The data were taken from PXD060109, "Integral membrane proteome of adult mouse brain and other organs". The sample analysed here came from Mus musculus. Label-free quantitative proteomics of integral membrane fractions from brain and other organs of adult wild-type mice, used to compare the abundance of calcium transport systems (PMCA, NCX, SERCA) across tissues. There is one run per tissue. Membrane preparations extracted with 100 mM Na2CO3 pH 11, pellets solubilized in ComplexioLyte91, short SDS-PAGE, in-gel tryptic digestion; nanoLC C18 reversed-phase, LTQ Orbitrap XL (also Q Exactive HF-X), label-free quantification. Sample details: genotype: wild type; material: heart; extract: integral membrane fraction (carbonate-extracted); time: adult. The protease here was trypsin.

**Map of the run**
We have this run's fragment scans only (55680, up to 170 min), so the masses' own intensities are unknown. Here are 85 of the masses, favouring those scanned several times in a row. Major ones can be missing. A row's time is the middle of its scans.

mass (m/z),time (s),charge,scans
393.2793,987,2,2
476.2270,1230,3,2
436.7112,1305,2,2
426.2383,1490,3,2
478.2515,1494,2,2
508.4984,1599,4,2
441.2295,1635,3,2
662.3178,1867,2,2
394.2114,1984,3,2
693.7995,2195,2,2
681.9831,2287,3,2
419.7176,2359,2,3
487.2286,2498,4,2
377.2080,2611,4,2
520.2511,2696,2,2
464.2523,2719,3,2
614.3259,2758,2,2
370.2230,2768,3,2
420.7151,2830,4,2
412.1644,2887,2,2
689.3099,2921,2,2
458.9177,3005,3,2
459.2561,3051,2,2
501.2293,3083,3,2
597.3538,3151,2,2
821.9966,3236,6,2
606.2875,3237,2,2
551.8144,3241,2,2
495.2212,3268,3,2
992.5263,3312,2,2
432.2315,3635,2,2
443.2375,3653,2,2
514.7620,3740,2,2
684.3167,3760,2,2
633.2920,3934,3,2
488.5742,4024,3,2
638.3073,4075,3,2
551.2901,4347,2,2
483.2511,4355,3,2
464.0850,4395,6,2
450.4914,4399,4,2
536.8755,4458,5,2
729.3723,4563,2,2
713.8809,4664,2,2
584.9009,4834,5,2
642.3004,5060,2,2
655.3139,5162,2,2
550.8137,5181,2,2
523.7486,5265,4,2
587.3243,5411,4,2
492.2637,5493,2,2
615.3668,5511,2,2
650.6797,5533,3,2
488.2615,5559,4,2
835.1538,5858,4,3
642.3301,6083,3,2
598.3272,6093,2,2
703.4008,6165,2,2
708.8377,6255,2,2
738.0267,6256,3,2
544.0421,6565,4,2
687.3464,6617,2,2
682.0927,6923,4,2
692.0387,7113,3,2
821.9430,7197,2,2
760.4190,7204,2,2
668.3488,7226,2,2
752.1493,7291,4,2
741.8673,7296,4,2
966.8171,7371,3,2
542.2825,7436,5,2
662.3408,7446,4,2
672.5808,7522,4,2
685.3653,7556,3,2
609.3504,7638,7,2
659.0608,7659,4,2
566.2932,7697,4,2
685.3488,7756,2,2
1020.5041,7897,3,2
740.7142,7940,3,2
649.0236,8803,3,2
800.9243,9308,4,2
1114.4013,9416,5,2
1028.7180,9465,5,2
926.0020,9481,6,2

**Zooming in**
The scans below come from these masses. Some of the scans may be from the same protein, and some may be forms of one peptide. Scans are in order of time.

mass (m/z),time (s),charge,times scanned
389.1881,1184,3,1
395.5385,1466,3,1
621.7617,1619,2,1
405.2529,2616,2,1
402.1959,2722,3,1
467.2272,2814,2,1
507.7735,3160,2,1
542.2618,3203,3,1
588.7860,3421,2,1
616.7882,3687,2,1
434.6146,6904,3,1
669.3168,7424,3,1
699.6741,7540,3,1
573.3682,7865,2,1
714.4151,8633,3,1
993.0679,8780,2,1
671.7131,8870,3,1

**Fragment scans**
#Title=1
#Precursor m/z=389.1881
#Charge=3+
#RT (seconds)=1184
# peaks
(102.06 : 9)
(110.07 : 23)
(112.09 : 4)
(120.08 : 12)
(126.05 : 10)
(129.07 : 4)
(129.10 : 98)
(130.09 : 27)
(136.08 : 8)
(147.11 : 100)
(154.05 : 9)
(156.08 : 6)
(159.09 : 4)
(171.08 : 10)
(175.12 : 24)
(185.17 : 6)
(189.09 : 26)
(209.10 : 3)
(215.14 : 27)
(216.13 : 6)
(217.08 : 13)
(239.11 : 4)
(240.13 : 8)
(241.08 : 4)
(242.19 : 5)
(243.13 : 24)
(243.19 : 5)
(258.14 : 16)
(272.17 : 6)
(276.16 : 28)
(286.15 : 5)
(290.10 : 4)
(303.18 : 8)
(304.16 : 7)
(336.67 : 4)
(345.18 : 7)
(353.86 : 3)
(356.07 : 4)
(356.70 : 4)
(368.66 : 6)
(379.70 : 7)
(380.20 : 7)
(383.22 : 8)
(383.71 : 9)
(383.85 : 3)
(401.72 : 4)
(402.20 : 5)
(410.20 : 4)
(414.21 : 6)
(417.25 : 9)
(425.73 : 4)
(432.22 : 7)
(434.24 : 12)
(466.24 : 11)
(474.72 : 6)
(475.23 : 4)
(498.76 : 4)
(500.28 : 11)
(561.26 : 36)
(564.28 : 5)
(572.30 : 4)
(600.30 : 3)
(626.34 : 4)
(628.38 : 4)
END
Ion assignments: y1 175.12, y2 304.16, y3 417.25, y4 564.28, b2 217.08, y2-18 286.15, y4-64 500.28, y5-64 628.38, y6-18^2+ 401.72, y6-17^2+ 402.20, y7-18^2+ 466.24, a2 189.09, imm(E) 102.06, imm(R-17) 112.09
Plausible peptides: {"SEEQKM(ox)IER": "likely, 65%", "other": "unlikely, 35%"}

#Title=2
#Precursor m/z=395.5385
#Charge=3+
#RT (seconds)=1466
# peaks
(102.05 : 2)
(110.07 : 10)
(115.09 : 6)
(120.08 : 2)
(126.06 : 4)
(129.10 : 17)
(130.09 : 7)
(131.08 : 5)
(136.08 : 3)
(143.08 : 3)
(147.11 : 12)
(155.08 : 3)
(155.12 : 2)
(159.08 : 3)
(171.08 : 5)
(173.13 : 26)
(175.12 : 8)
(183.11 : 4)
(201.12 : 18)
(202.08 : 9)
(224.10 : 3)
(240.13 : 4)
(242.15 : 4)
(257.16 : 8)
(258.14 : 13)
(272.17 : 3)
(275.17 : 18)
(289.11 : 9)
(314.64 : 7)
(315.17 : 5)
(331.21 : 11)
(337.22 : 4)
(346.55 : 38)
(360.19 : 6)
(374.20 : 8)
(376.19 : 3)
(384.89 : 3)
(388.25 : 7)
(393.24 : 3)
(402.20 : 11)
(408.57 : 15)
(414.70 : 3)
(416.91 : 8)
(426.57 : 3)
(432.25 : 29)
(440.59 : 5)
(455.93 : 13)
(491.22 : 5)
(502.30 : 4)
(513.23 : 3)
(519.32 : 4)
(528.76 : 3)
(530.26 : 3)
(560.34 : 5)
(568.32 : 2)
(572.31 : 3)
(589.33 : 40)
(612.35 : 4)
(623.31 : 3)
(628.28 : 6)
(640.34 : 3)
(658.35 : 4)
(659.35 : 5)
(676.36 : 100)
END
Ion assignments: y1 175.12, y3 376.19, y4 491.22, y5 628.28, y5^2+ 314.64, y7^2+ 414.70, y9^2+ 528.76, imm(H) 110.07
Plausible peptides: {"KDLSIHDNSR": "probable, 90%"}

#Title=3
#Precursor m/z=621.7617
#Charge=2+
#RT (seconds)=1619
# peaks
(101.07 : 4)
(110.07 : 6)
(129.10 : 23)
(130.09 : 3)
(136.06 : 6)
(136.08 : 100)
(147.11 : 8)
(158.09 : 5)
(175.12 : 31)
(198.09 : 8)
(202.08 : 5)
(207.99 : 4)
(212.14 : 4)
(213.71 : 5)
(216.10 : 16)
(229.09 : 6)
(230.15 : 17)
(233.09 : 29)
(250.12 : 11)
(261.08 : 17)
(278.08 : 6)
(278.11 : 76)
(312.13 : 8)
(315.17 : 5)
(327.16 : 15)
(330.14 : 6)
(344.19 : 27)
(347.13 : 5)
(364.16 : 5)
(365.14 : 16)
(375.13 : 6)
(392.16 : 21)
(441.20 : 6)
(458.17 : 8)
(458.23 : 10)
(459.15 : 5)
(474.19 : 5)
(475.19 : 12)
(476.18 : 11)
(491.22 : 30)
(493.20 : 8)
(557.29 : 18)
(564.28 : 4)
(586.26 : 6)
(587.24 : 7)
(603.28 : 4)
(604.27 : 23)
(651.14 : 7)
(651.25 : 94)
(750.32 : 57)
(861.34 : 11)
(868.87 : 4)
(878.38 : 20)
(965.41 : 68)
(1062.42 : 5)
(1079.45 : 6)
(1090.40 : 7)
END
Ion assignments: y1 175.12, y5 491.22, y6 651.25, y7 750.32, y8 878.38, y9 965.41, y10 1079.45, b2 278.11, b3 365.14, b4 493.20, y1-17 158.09, y5-17 474.19, y8-17 861.34, y10-17 1062.42, b2-17 261.08, b3-18 347.13, b4-17 476.18, a2 250.12, internal SQ-18 198.09, internal NS 202.08, internal SQ 216.10, internal NSQ-18 312.13, internal SQV 315.17, internal NSQ 330.14, imm(Q) 101.07, imm(Y) 136.08
Plausible peptides: {"YNSQVC(cam)GGSDR": "confident, 99%"}

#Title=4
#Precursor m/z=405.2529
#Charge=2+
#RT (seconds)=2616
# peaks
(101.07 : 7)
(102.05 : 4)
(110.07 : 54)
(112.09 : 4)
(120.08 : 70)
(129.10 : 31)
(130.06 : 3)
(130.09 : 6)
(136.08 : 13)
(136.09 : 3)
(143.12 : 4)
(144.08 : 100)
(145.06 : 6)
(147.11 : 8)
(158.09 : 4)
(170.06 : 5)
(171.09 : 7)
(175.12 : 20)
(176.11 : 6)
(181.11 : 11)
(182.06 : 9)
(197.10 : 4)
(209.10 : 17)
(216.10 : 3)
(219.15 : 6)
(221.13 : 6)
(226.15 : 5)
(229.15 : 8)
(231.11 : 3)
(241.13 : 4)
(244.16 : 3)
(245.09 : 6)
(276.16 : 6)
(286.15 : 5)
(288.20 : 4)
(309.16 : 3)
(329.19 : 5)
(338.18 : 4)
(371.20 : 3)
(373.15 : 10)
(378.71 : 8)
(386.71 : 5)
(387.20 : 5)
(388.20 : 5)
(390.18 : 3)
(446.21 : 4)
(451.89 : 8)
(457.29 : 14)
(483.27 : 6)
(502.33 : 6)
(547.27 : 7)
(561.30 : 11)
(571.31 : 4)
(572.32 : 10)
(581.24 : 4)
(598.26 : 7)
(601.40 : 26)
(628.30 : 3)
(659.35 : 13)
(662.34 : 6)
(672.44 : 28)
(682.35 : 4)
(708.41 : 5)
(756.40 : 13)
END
Ion assignments: y1 175.12, y2 288.20, y4 502.33, y5 601.40, y6 672.44, b2 209.10, y1-17 158.09, a2 181.11, imm(H) 110.07, imm(R-17) 112.09
Plausible peptides: {"HAVITLR": "confident, 98%"}

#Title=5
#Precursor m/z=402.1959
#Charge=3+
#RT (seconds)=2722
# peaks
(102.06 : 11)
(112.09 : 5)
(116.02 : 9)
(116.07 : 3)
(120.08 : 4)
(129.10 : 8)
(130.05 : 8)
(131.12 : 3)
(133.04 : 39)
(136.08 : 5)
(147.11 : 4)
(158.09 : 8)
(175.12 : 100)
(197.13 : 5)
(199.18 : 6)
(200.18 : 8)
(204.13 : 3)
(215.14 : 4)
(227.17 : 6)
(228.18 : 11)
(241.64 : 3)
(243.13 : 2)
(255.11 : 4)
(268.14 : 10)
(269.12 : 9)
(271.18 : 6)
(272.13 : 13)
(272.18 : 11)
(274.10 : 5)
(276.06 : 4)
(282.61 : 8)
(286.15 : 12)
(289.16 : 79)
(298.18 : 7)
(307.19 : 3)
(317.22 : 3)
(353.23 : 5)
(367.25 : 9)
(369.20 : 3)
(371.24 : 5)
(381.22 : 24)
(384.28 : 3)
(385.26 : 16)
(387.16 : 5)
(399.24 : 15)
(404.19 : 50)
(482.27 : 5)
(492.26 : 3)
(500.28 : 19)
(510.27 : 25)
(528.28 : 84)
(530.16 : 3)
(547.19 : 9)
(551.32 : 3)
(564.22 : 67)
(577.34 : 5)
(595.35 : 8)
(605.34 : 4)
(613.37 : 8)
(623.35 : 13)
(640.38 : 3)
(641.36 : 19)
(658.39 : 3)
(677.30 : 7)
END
Ion assignments: y1 175.12, y2 289.16, y3 404.19, y4 564.22, y4^2+ 282.61, b2 286.15, b3 399.24, b4 528.28, b5 641.36, y1-17 158.09, y2-17 272.13, y3-17 387.16, y4-17 547.19, y4-17^2+ 274.10, b2-18 268.14, b2-17 269.12, b3-18 381.22, b4-18 510.27, b5-18 623.35, a1 102.06, a3 371.24, a4 500.28, a5 613.37, internal LE-28 215.14, internal LE 243.13, internal C(cam)D 276.06, imm(R-17) 112.09, imm(C(cam)) 133.04
Plausible peptides: {"ERLELC(cam)DNR": "confident, 99%"}

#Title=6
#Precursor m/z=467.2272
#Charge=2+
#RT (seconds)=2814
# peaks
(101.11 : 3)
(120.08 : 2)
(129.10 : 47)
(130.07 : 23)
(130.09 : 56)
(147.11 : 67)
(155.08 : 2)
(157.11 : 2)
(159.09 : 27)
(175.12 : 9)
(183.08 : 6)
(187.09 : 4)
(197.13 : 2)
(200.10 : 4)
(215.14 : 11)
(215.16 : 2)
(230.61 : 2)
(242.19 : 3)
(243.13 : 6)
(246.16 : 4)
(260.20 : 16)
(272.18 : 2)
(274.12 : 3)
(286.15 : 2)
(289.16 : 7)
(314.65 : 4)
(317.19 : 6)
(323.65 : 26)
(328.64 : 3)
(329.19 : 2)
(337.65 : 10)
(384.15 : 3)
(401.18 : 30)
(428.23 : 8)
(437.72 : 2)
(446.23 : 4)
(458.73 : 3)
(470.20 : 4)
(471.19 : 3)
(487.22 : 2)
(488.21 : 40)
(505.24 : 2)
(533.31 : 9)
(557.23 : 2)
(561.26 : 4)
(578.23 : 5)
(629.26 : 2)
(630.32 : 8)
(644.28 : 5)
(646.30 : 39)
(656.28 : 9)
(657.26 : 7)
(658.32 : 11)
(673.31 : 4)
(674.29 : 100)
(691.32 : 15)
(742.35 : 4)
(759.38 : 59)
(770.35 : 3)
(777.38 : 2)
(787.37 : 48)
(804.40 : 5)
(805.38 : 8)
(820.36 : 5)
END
Ion assignments: y1 175.12, y2 289.16, y4 578.23, y5 691.32, y6 820.36, b2 243.13, y1-18 157.11, y5-18 673.31, y5-17 674.29, y5-17^2+ 337.65, a2 215.14
Plausible peptides: {"LELC(pam)DNR": "likely, 75%", "other": "unlikely, 25%"}

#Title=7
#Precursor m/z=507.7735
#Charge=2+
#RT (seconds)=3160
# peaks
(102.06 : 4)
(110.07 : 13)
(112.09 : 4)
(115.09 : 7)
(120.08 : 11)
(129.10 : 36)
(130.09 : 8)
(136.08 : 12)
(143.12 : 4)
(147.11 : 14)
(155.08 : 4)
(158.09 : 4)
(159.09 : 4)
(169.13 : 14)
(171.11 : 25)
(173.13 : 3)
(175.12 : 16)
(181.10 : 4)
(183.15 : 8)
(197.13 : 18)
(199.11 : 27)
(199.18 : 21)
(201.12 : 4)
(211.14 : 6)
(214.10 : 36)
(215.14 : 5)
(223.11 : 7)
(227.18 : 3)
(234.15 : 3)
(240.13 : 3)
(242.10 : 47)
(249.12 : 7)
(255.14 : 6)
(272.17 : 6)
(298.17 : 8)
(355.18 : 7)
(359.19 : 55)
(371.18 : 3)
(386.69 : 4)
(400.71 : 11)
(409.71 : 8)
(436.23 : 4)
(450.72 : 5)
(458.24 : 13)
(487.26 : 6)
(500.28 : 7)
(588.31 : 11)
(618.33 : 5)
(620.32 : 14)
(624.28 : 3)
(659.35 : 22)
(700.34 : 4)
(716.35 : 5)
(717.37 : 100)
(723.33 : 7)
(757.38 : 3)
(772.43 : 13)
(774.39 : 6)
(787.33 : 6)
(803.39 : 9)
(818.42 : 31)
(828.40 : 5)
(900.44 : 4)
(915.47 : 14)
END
Ion assignments: y1 175.12, y5 620.32, y6 717.37, y6^2+ 359.19, y7 818.42, y7^2+ 409.71, y8 915.47, y8^2+ 458.24, b2 197.13, b3 298.17, y1-17 158.09, y6-17 700.34, y7-18^2+ 400.71, a2 169.13, internal PLC(cam) 371.18, imm(R-17) 112.09
Plausible peptides: {"VPTPLC(cam)TAR": "confident, 99%"}

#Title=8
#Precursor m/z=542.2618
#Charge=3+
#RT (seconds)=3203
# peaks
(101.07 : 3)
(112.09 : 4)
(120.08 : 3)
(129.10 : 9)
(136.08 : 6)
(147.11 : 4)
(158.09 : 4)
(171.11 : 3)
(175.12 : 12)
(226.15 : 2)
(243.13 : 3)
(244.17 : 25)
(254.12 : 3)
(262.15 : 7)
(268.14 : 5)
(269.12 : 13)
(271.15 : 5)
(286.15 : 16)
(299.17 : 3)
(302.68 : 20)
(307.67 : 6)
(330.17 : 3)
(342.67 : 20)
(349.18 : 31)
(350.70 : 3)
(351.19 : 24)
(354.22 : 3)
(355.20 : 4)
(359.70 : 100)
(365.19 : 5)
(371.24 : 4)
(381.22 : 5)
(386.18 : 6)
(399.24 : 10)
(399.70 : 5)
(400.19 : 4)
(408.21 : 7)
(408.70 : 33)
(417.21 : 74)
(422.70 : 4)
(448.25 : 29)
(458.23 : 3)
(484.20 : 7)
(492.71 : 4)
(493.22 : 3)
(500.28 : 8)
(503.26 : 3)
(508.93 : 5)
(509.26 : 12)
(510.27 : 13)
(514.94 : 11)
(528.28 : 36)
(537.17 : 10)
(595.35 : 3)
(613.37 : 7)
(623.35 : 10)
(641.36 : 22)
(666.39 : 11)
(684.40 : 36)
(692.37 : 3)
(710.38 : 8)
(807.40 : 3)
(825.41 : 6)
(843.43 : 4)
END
Relative to scan 5, this peptide measures about 420.20 Da heavier. The peaks in common include that scan's b2, b3, b4, b5 and y1. Shifted by that mass, divided by the ion's charge: that scan's y4^2+ to 492.71 (y8^2+ here).
Ion assignments: y1 175.12, y2 262.15, y3 349.18, y4 448.25, y5^2+ 302.68, y6^2+ 359.70, y7^2+ 417.21, y8^2+ 492.71, b2 286.15, b3 399.24, b4 528.28, b5 641.36, y1-17 158.09, y6-18^2+ 350.70, y6-17^2+ 351.19, y7-18^2+ 408.21, y7-17^2+ 408.70, y8-17^2+ 484.20, b2-18 268.14, b2-17 269.12, b3-18 381.22, b4-18 510.27, b5-18 623.35, a3 371.24, a4 500.28, a5 613.37, internal LE 243.13, internal NR 271.15, internal DNR 386.18, internal C(triox)DNR 537.17, imm(R-17) 112.09
Plausible peptides: {"ERLELC(triox)DNRVSSR": "probable, 90%"}

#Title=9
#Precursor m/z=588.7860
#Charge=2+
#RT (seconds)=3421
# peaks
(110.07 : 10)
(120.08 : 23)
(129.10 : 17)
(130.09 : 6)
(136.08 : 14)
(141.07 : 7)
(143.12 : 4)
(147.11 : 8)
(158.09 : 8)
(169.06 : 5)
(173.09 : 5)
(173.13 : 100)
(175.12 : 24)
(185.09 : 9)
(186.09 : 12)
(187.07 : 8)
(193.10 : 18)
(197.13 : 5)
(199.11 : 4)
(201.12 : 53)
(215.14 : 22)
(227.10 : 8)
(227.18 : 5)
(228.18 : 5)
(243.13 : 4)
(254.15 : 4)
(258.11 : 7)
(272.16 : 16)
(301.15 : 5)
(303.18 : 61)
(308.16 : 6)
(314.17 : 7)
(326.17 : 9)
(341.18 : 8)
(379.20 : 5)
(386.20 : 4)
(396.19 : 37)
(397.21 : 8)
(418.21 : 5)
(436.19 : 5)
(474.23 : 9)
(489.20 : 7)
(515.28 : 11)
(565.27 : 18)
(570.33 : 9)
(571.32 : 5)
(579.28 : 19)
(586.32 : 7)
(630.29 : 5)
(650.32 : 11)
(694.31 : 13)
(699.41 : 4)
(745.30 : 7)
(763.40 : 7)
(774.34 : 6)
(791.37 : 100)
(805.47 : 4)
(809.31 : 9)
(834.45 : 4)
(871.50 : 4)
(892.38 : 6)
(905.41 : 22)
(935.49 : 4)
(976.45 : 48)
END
Ion assignments: y1 175.12, y2 303.18, y3 418.21, y4 565.27, y6 791.37, y6^2+ 396.19, y7 905.41, y8 976.45, b2 201.12, b3 272.16, b4 386.20, y1-17 158.09, y6-17 774.34, b3-18 254.15, a2 173.13, internal AN 186.09, internal PE-28 199.11, internal PE 227.10, internal PEFD 489.20, imm(F) 120.08
Plausible peptides: {"SIANPEFDQR": "confident, 99%"}

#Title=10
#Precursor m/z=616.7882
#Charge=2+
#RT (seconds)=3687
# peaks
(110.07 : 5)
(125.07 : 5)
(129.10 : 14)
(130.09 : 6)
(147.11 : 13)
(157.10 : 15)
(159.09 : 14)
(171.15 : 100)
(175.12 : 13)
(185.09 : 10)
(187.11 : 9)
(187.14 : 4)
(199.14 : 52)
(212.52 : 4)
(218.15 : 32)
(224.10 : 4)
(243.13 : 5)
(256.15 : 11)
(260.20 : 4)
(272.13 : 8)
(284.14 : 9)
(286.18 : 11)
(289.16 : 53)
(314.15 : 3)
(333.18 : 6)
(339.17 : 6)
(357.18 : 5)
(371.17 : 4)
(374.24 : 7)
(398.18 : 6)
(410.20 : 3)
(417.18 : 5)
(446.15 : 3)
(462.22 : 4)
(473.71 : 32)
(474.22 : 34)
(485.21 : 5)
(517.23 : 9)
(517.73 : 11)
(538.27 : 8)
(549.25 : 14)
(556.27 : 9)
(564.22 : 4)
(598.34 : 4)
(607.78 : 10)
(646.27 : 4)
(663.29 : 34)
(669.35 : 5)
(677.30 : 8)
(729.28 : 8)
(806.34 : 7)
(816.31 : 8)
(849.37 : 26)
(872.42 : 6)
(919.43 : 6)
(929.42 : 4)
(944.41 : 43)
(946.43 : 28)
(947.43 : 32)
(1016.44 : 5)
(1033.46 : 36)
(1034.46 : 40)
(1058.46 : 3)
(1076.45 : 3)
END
Ion assignments: no ion series assigned
Plausible peptides: unknown

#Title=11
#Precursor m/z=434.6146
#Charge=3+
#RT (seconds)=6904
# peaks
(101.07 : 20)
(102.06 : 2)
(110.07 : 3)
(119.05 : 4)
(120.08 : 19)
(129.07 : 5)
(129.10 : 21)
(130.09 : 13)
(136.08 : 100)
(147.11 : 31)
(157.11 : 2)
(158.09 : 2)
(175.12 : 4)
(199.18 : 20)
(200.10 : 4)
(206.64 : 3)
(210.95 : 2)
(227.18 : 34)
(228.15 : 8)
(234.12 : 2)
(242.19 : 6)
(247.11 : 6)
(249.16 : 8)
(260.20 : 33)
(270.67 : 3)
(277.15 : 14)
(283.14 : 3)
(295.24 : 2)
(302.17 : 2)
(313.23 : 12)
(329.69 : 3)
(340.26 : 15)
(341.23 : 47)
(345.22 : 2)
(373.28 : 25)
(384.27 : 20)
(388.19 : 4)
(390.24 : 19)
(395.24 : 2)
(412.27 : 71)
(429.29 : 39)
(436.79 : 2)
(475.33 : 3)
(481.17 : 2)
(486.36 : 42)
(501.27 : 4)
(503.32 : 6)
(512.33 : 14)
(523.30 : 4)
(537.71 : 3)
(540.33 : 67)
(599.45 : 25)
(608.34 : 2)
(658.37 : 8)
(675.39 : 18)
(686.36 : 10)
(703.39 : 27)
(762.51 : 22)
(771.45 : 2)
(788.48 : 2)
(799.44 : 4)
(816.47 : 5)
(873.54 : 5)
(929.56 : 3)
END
Ion assignments: y1 147.11, y2 260.20, y3 373.28, y4 486.36, y5 599.45, y6 762.51, b2 228.15, b3 341.23, b4 412.27, b4^2+ 206.64, b5 540.33, b5^2+ 270.67, b6 703.39, b7 816.47, b8 929.56, y1-18 129.10, y1-17 130.09, y2-18 242.19, y7-17 873.54, b4-17 395.24, b5-17 523.30, b6-17 686.36, b7-17 799.44, a3 313.23, a4 384.27, a5 512.33, a6 675.39, a7 788.48, internal LL-28 199.18, internal AQ 200.10, internal LL 227.18, internal YL-28 249.16, internal YL 277.15, internal LLL 340.26, internal YLL 390.24, internal YLLL 503.32, imm(Q) 101.07, imm(Y) 136.08
Plausible peptides: {"RALAQYLLLLK": "confident, 99%"}

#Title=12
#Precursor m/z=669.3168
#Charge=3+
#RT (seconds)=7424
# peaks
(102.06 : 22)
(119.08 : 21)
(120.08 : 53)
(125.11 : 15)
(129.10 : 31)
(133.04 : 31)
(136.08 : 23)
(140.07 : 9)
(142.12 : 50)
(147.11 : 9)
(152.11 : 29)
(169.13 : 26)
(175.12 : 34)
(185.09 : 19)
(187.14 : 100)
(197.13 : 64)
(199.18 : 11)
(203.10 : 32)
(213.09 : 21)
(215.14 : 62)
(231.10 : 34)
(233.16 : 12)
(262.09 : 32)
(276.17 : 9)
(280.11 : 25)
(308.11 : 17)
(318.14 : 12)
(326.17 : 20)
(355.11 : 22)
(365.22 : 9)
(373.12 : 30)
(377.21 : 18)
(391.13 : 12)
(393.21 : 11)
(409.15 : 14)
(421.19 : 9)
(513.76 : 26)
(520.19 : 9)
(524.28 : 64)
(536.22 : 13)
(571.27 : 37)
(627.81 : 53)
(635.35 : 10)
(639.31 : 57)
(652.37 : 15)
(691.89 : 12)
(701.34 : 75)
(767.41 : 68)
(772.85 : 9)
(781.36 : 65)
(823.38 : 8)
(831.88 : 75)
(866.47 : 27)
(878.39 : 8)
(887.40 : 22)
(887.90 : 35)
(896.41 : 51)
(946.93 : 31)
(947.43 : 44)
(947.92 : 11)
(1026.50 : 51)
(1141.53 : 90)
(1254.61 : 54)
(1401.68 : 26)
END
Ion assignments: y1 175.12, y2 276.17, y3 377.21, y4 524.28, y5 639.31, y6 767.41, y7 866.47, y8 1026.50, y8^2+ 513.76, y9 1141.53, y9^2+ 571.27, y10 1254.61, y10^2+ 627.81, y11 1401.68, y11^2+ 701.34, y12^2+ 781.36, y13^2+ 831.88, y14^2+ 896.41, y15^2+ 946.93, b2 215.14, y12-17^2+ 772.85, y13-17^2+ 823.38, y14-18^2+ 887.40, b2-18 197.13, b3-18 326.17, a2 187.14, internal TT-18 185.09, internal TT 203.10, internal TE-18 213.09, internal TE 231.10, internal TC(cam) 262.09, internal C(cam)F-28 280.11, internal C(cam)F 308.11, internal ETC(cam)-18 373.12, internal ETC(cam) 391.13, internal TC(cam)F 409.15, internal C(cam)FL 421.19, internal C(cam)FLD 536.22, imm(E) 102.06, imm(F) 120.08, imm(C(cam)) 133.04, y14-18^2+ isotope 887.90, y15^2+ isotope 947.43
Plausible peptides: {"LTETC(cam)FLDC(cam)VKDFTTR": "confident, 99%"}

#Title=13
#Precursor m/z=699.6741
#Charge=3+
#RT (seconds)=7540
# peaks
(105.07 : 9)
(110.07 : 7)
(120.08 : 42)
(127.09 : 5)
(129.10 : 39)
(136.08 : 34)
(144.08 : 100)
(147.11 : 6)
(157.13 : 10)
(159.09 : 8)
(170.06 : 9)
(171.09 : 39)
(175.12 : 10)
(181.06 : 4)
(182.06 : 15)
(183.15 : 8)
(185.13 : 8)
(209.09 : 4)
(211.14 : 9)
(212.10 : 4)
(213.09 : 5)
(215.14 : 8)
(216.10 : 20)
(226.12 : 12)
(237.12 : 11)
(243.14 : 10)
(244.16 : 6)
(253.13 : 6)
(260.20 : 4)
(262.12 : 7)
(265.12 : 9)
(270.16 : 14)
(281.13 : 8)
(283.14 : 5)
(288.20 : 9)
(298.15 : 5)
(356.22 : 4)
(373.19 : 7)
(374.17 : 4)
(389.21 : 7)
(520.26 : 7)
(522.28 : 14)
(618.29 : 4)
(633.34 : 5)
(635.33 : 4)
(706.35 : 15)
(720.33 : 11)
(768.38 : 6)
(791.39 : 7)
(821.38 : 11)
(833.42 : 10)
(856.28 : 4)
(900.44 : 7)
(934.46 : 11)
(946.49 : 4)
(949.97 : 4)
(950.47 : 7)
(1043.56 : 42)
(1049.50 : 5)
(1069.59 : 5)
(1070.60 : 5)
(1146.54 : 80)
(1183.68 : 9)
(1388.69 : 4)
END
Ion assignments: no ion series assigned
Plausible peptides: unassigned

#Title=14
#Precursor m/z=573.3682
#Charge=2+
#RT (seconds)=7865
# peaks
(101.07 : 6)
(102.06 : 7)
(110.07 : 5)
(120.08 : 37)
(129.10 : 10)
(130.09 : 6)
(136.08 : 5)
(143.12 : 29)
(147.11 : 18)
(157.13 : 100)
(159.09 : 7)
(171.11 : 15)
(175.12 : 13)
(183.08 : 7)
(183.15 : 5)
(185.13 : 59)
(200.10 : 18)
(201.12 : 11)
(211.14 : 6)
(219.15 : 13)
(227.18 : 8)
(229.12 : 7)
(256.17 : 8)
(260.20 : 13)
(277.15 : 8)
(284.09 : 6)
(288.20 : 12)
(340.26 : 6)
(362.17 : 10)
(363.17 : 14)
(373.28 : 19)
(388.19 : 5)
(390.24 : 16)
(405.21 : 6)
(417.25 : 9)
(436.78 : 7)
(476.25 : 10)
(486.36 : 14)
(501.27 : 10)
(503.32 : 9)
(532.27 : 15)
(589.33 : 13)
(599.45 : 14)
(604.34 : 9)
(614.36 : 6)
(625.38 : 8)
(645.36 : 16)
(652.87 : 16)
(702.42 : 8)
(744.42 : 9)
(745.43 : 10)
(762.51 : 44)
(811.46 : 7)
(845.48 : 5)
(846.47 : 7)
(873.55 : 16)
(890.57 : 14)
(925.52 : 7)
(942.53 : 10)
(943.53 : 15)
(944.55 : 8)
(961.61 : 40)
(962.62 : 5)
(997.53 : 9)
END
Relative to scan 11, the neutral mass is about 156.10 Da lighter. Recurring here: that scan's y1, y2, y3, y4, y5 and y6. Shifted by that mass: that scan's b3 to 185.13 (b2 here), b4 to 256.17 (b3 here).
Ion assignments: y1 147.11, y2 260.20, y3 373.28, y4 486.36, y5 599.45, y6 762.51, y7 890.57, y8 961.61, b2 185.13, b3 256.17, y1-18 129.10, y1-17 130.09, y7-17 873.55, a2 157.13, internal AQ 200.10, internal LL 227.18, internal YL 277.15, internal LLL 340.26, internal AQY 363.17, internal YLL 390.24, internal QYL 405.21, internal LAQY 476.25, internal YLLL 503.32, imm(Q) 101.07, imm(Y) 136.08
Plausible peptides: {"ALAQYLLLLK": "confident, 99%"}
Looks chimeric with: AVFVDLEPTVIDEIR, charge 3, m/z 572.65; its peaks: b2 171.11, y1 175.12, y2 288.20, b4 417.25, y4 532.27, b6 645.36, y6 744.42, y8 942.53

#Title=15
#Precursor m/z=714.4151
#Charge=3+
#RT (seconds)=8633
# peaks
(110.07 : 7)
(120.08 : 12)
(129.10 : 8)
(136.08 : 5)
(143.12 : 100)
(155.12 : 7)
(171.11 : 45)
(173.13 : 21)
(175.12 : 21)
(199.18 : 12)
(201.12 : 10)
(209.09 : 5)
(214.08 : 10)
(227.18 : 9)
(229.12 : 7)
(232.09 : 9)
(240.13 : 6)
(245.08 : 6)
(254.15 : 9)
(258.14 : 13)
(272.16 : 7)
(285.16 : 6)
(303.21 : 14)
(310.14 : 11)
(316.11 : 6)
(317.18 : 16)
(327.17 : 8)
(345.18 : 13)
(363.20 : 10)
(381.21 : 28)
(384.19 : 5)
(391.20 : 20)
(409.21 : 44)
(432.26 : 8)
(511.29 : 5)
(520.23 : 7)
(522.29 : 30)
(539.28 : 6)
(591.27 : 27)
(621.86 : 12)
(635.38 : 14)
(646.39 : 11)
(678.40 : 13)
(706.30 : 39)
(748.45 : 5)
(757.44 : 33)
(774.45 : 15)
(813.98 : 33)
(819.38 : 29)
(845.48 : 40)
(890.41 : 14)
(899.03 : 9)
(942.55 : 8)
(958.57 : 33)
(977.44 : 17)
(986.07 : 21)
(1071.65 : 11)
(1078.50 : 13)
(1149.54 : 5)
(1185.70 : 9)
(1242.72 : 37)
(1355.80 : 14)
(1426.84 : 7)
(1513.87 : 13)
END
Ion assignments: y1 175.12, y2 303.21, y3 432.26, y5 646.39, y6 774.45, y7 845.48, y8 958.57, y9 1071.65, y10 1185.70, y11 1242.72, y11^2+ 621.86, y12 1355.80, y12^2+ 678.40, y13 1426.84, y14 1513.87, y14^2+ 757.44, y15^2+ 813.98, y17^2+ 899.03, y18^2+ 942.55, y19^2+ 986.07, b2 171.11, b3 258.14, b4 345.18, b3-18 240.13, b4-18 327.17, b5-18 384.19, a2 143.12, a4 317.18, internal LS-28 173.13, internal IL-28 199.18, internal LS 201.12, internal SSG-18 214.08, internal IL 227.18, internal SSG 232.09, internal LSA-18 254.15, internal LSA 272.16, internal LGN 285.16
Plausible peptides: {"AVSSGILSALGNLLAQTIEKR": "confident, 99%"}

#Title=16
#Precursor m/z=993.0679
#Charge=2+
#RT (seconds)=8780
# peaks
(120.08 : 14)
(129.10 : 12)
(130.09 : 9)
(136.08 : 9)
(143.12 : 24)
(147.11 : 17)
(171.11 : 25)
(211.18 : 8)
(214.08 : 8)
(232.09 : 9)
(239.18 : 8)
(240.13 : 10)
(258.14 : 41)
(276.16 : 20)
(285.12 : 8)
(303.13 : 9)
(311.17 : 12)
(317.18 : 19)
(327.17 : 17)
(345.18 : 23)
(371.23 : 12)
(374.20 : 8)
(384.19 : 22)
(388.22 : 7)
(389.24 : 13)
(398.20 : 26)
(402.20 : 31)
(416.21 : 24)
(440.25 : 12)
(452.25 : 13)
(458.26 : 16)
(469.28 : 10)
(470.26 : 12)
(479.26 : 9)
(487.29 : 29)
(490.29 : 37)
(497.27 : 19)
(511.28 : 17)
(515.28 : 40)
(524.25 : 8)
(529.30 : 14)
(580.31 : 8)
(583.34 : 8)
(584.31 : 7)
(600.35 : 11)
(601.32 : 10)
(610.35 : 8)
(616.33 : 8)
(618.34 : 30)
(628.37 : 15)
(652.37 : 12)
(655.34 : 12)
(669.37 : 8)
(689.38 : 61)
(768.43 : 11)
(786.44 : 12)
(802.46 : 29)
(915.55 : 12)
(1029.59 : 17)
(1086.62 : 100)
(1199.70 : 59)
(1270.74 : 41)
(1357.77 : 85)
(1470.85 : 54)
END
Relative to scan 15, the neutral mass is about 156.10 Da lighter. Shared peaks include scan 15's b2, b3 and b4. Shifted by that mass: scan 15's y2 to 147.11 (y1 here), y3 to 276.16 (y2 here), y5 to 490.29 (y4 here), y6 to 618.34 (y5 here), y7 to 689.38 (y6 here).
Ion assignments: y1 147.11, y2 276.16, y3 389.24, y4 490.29, y5 618.34, y6 689.38, y7 802.46, y8 915.55, y9 1029.59, y10 1086.62, y11 1199.70, y11^2+ 600.35, y12 1270.74, y13 1357.77, y14 1470.85, b2 171.11, b3 258.14, b4 345.18, b5 402.20, b6 515.28, b7 628.37, b9 786.44, y1-18 129.10, y1-17 130.09, y5-17 601.32, b3-18 240.13, b4-18 327.17, b5-18 384.19, b6-18 497.27, b9-18 768.43, a2 143.12, a4 317.18, a5 374.20, a6 487.29, internal SSG-18 214.08, internal SSG 232.09
Plausible peptides: {"AVSSGILSALGNLLAQTIEK": "confident, 99%"}

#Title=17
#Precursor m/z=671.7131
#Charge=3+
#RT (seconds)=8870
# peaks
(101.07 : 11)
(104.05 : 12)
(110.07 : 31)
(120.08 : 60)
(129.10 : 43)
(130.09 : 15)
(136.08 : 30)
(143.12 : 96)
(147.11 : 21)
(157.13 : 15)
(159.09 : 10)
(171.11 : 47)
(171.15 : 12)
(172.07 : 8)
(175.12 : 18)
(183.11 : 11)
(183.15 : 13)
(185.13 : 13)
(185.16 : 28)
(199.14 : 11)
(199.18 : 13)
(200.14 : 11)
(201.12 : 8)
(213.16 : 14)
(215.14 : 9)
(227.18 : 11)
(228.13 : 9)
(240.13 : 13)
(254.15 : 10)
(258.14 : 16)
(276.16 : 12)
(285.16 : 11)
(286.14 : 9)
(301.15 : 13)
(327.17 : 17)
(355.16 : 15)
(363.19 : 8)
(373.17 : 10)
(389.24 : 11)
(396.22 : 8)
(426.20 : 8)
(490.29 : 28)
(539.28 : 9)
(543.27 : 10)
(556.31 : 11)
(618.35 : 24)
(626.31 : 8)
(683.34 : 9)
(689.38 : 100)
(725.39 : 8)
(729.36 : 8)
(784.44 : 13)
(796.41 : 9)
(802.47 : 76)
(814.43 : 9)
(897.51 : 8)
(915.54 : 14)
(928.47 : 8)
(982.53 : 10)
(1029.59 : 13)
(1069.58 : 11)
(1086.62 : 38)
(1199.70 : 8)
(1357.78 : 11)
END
Relative to scan 16, this peptide measures about 28.00 Da heavier. Recurring here: scan 16's y5, y6, y7, y8, y9, y10, y11 and y13. Shifted by that mass: scan 16's b3 to 286.14, b4 to 373.17, b6 to 543.27, b9 to 814.43.
Ion assignments: y1 147.11, y2 276.16, y3 389.24, y4 490.29, y5 618.35, y6 689.38, y7 802.47, y8 915.54, y9 1029.59, y10 1086.62, y11 1199.70, y13 1357.78, b2 171.11, b3 286.14, b4 373.17, b6 543.27, b9 814.43, y1-18 129.10, y1-17 130.09, y7-18 784.44, y10-17 1069.58, b4-18 355.16, b8-18 725.39, b9-18 796.41, a2 143.12, a3 258.14, internal AL-28 157.13, internal GN 172.07, internal LS-18 183.11, internal AL 185.13, internal IL-28 199.18, internal NL-28 200.14, internal LS 201.12, internal TI 215.14, internal IL 227.18, internal NL 228.13, internal LGN 285.16, internal AQT 301.15, imm(Q) 101.07
Plausible peptides: {"AVS(fo)SGILSALGNLLAQTIEK": "possible, 55%", "AVSS(fo)GILSALGNLLAQTIEK": "unlikely, 30%", "other": "unlikely, 15%"}

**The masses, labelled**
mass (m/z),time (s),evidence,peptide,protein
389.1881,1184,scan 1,SEEQKM(ox)IER (uncertain),"Timm22, if the peptide is right"
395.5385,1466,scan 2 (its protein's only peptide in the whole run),KDLSIHDNSR,Unc45b (rests on one peptide)
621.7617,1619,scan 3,YNSQVC(cam)GGSDR,Itgb2
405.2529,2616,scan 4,HAVITLR,Kcnj11
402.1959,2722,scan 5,ERLELC(cam)DNR,Uqcrh
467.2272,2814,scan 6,LELC(pam)DNR (uncertain),"Uqcrh, if the peptide is right"
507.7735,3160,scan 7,VPTPLC(cam)TAR,Kcnj11
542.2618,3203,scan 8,ERLELC(triox)DNRVSSR,Uqcrh
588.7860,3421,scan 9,SIANPEFDQR,Itgb2
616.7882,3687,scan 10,unknown,-
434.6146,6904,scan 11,RALAQYLLLLK,Pxmp2
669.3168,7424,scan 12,LTETC(cam)FLDC(cam)VKDFTTR,Timm9
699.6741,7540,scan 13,unknown,-
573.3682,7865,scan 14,ALAQYLLLLK,Pxmp2
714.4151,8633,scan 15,AVSSGILSALGNLLAQTIEKR,Pxmp2
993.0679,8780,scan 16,AVSSGILSALGNLLAQTIEK,Pxmp2
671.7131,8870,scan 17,AVS(fo)SGILSALGNLLAQTIEK (site uncertain),Pxmp2

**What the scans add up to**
- Scans 3 and 9: 2 peptides of Integrin beta-2 (Itgb2, P11835). These scans cover residues 84-93 and 545-555 of its 771 residues.
- Scans 4 and 7: 2 peptides of ATP-sensitive inward rectifier potassium channel 11 (Kcnj11, Q61743). These scans cover residues 186-192 and 339-347 of its 390 residues.
- Scans 5 and 8: 2 peptides of Cytochrome b-c1 complex subunit 6, mitochondrial (Uqcrh, P99028). These scans cover residues 46-58 of its 89 residues. Scan 6 may belong here too.
- Scans 11, 14, 15, 16 and 17: 4 peptides of Peroxisomal membrane protein 2 (Pxmp2, Q5D073). These scans cover residues 20-30 and 38-58 of its 193 residues.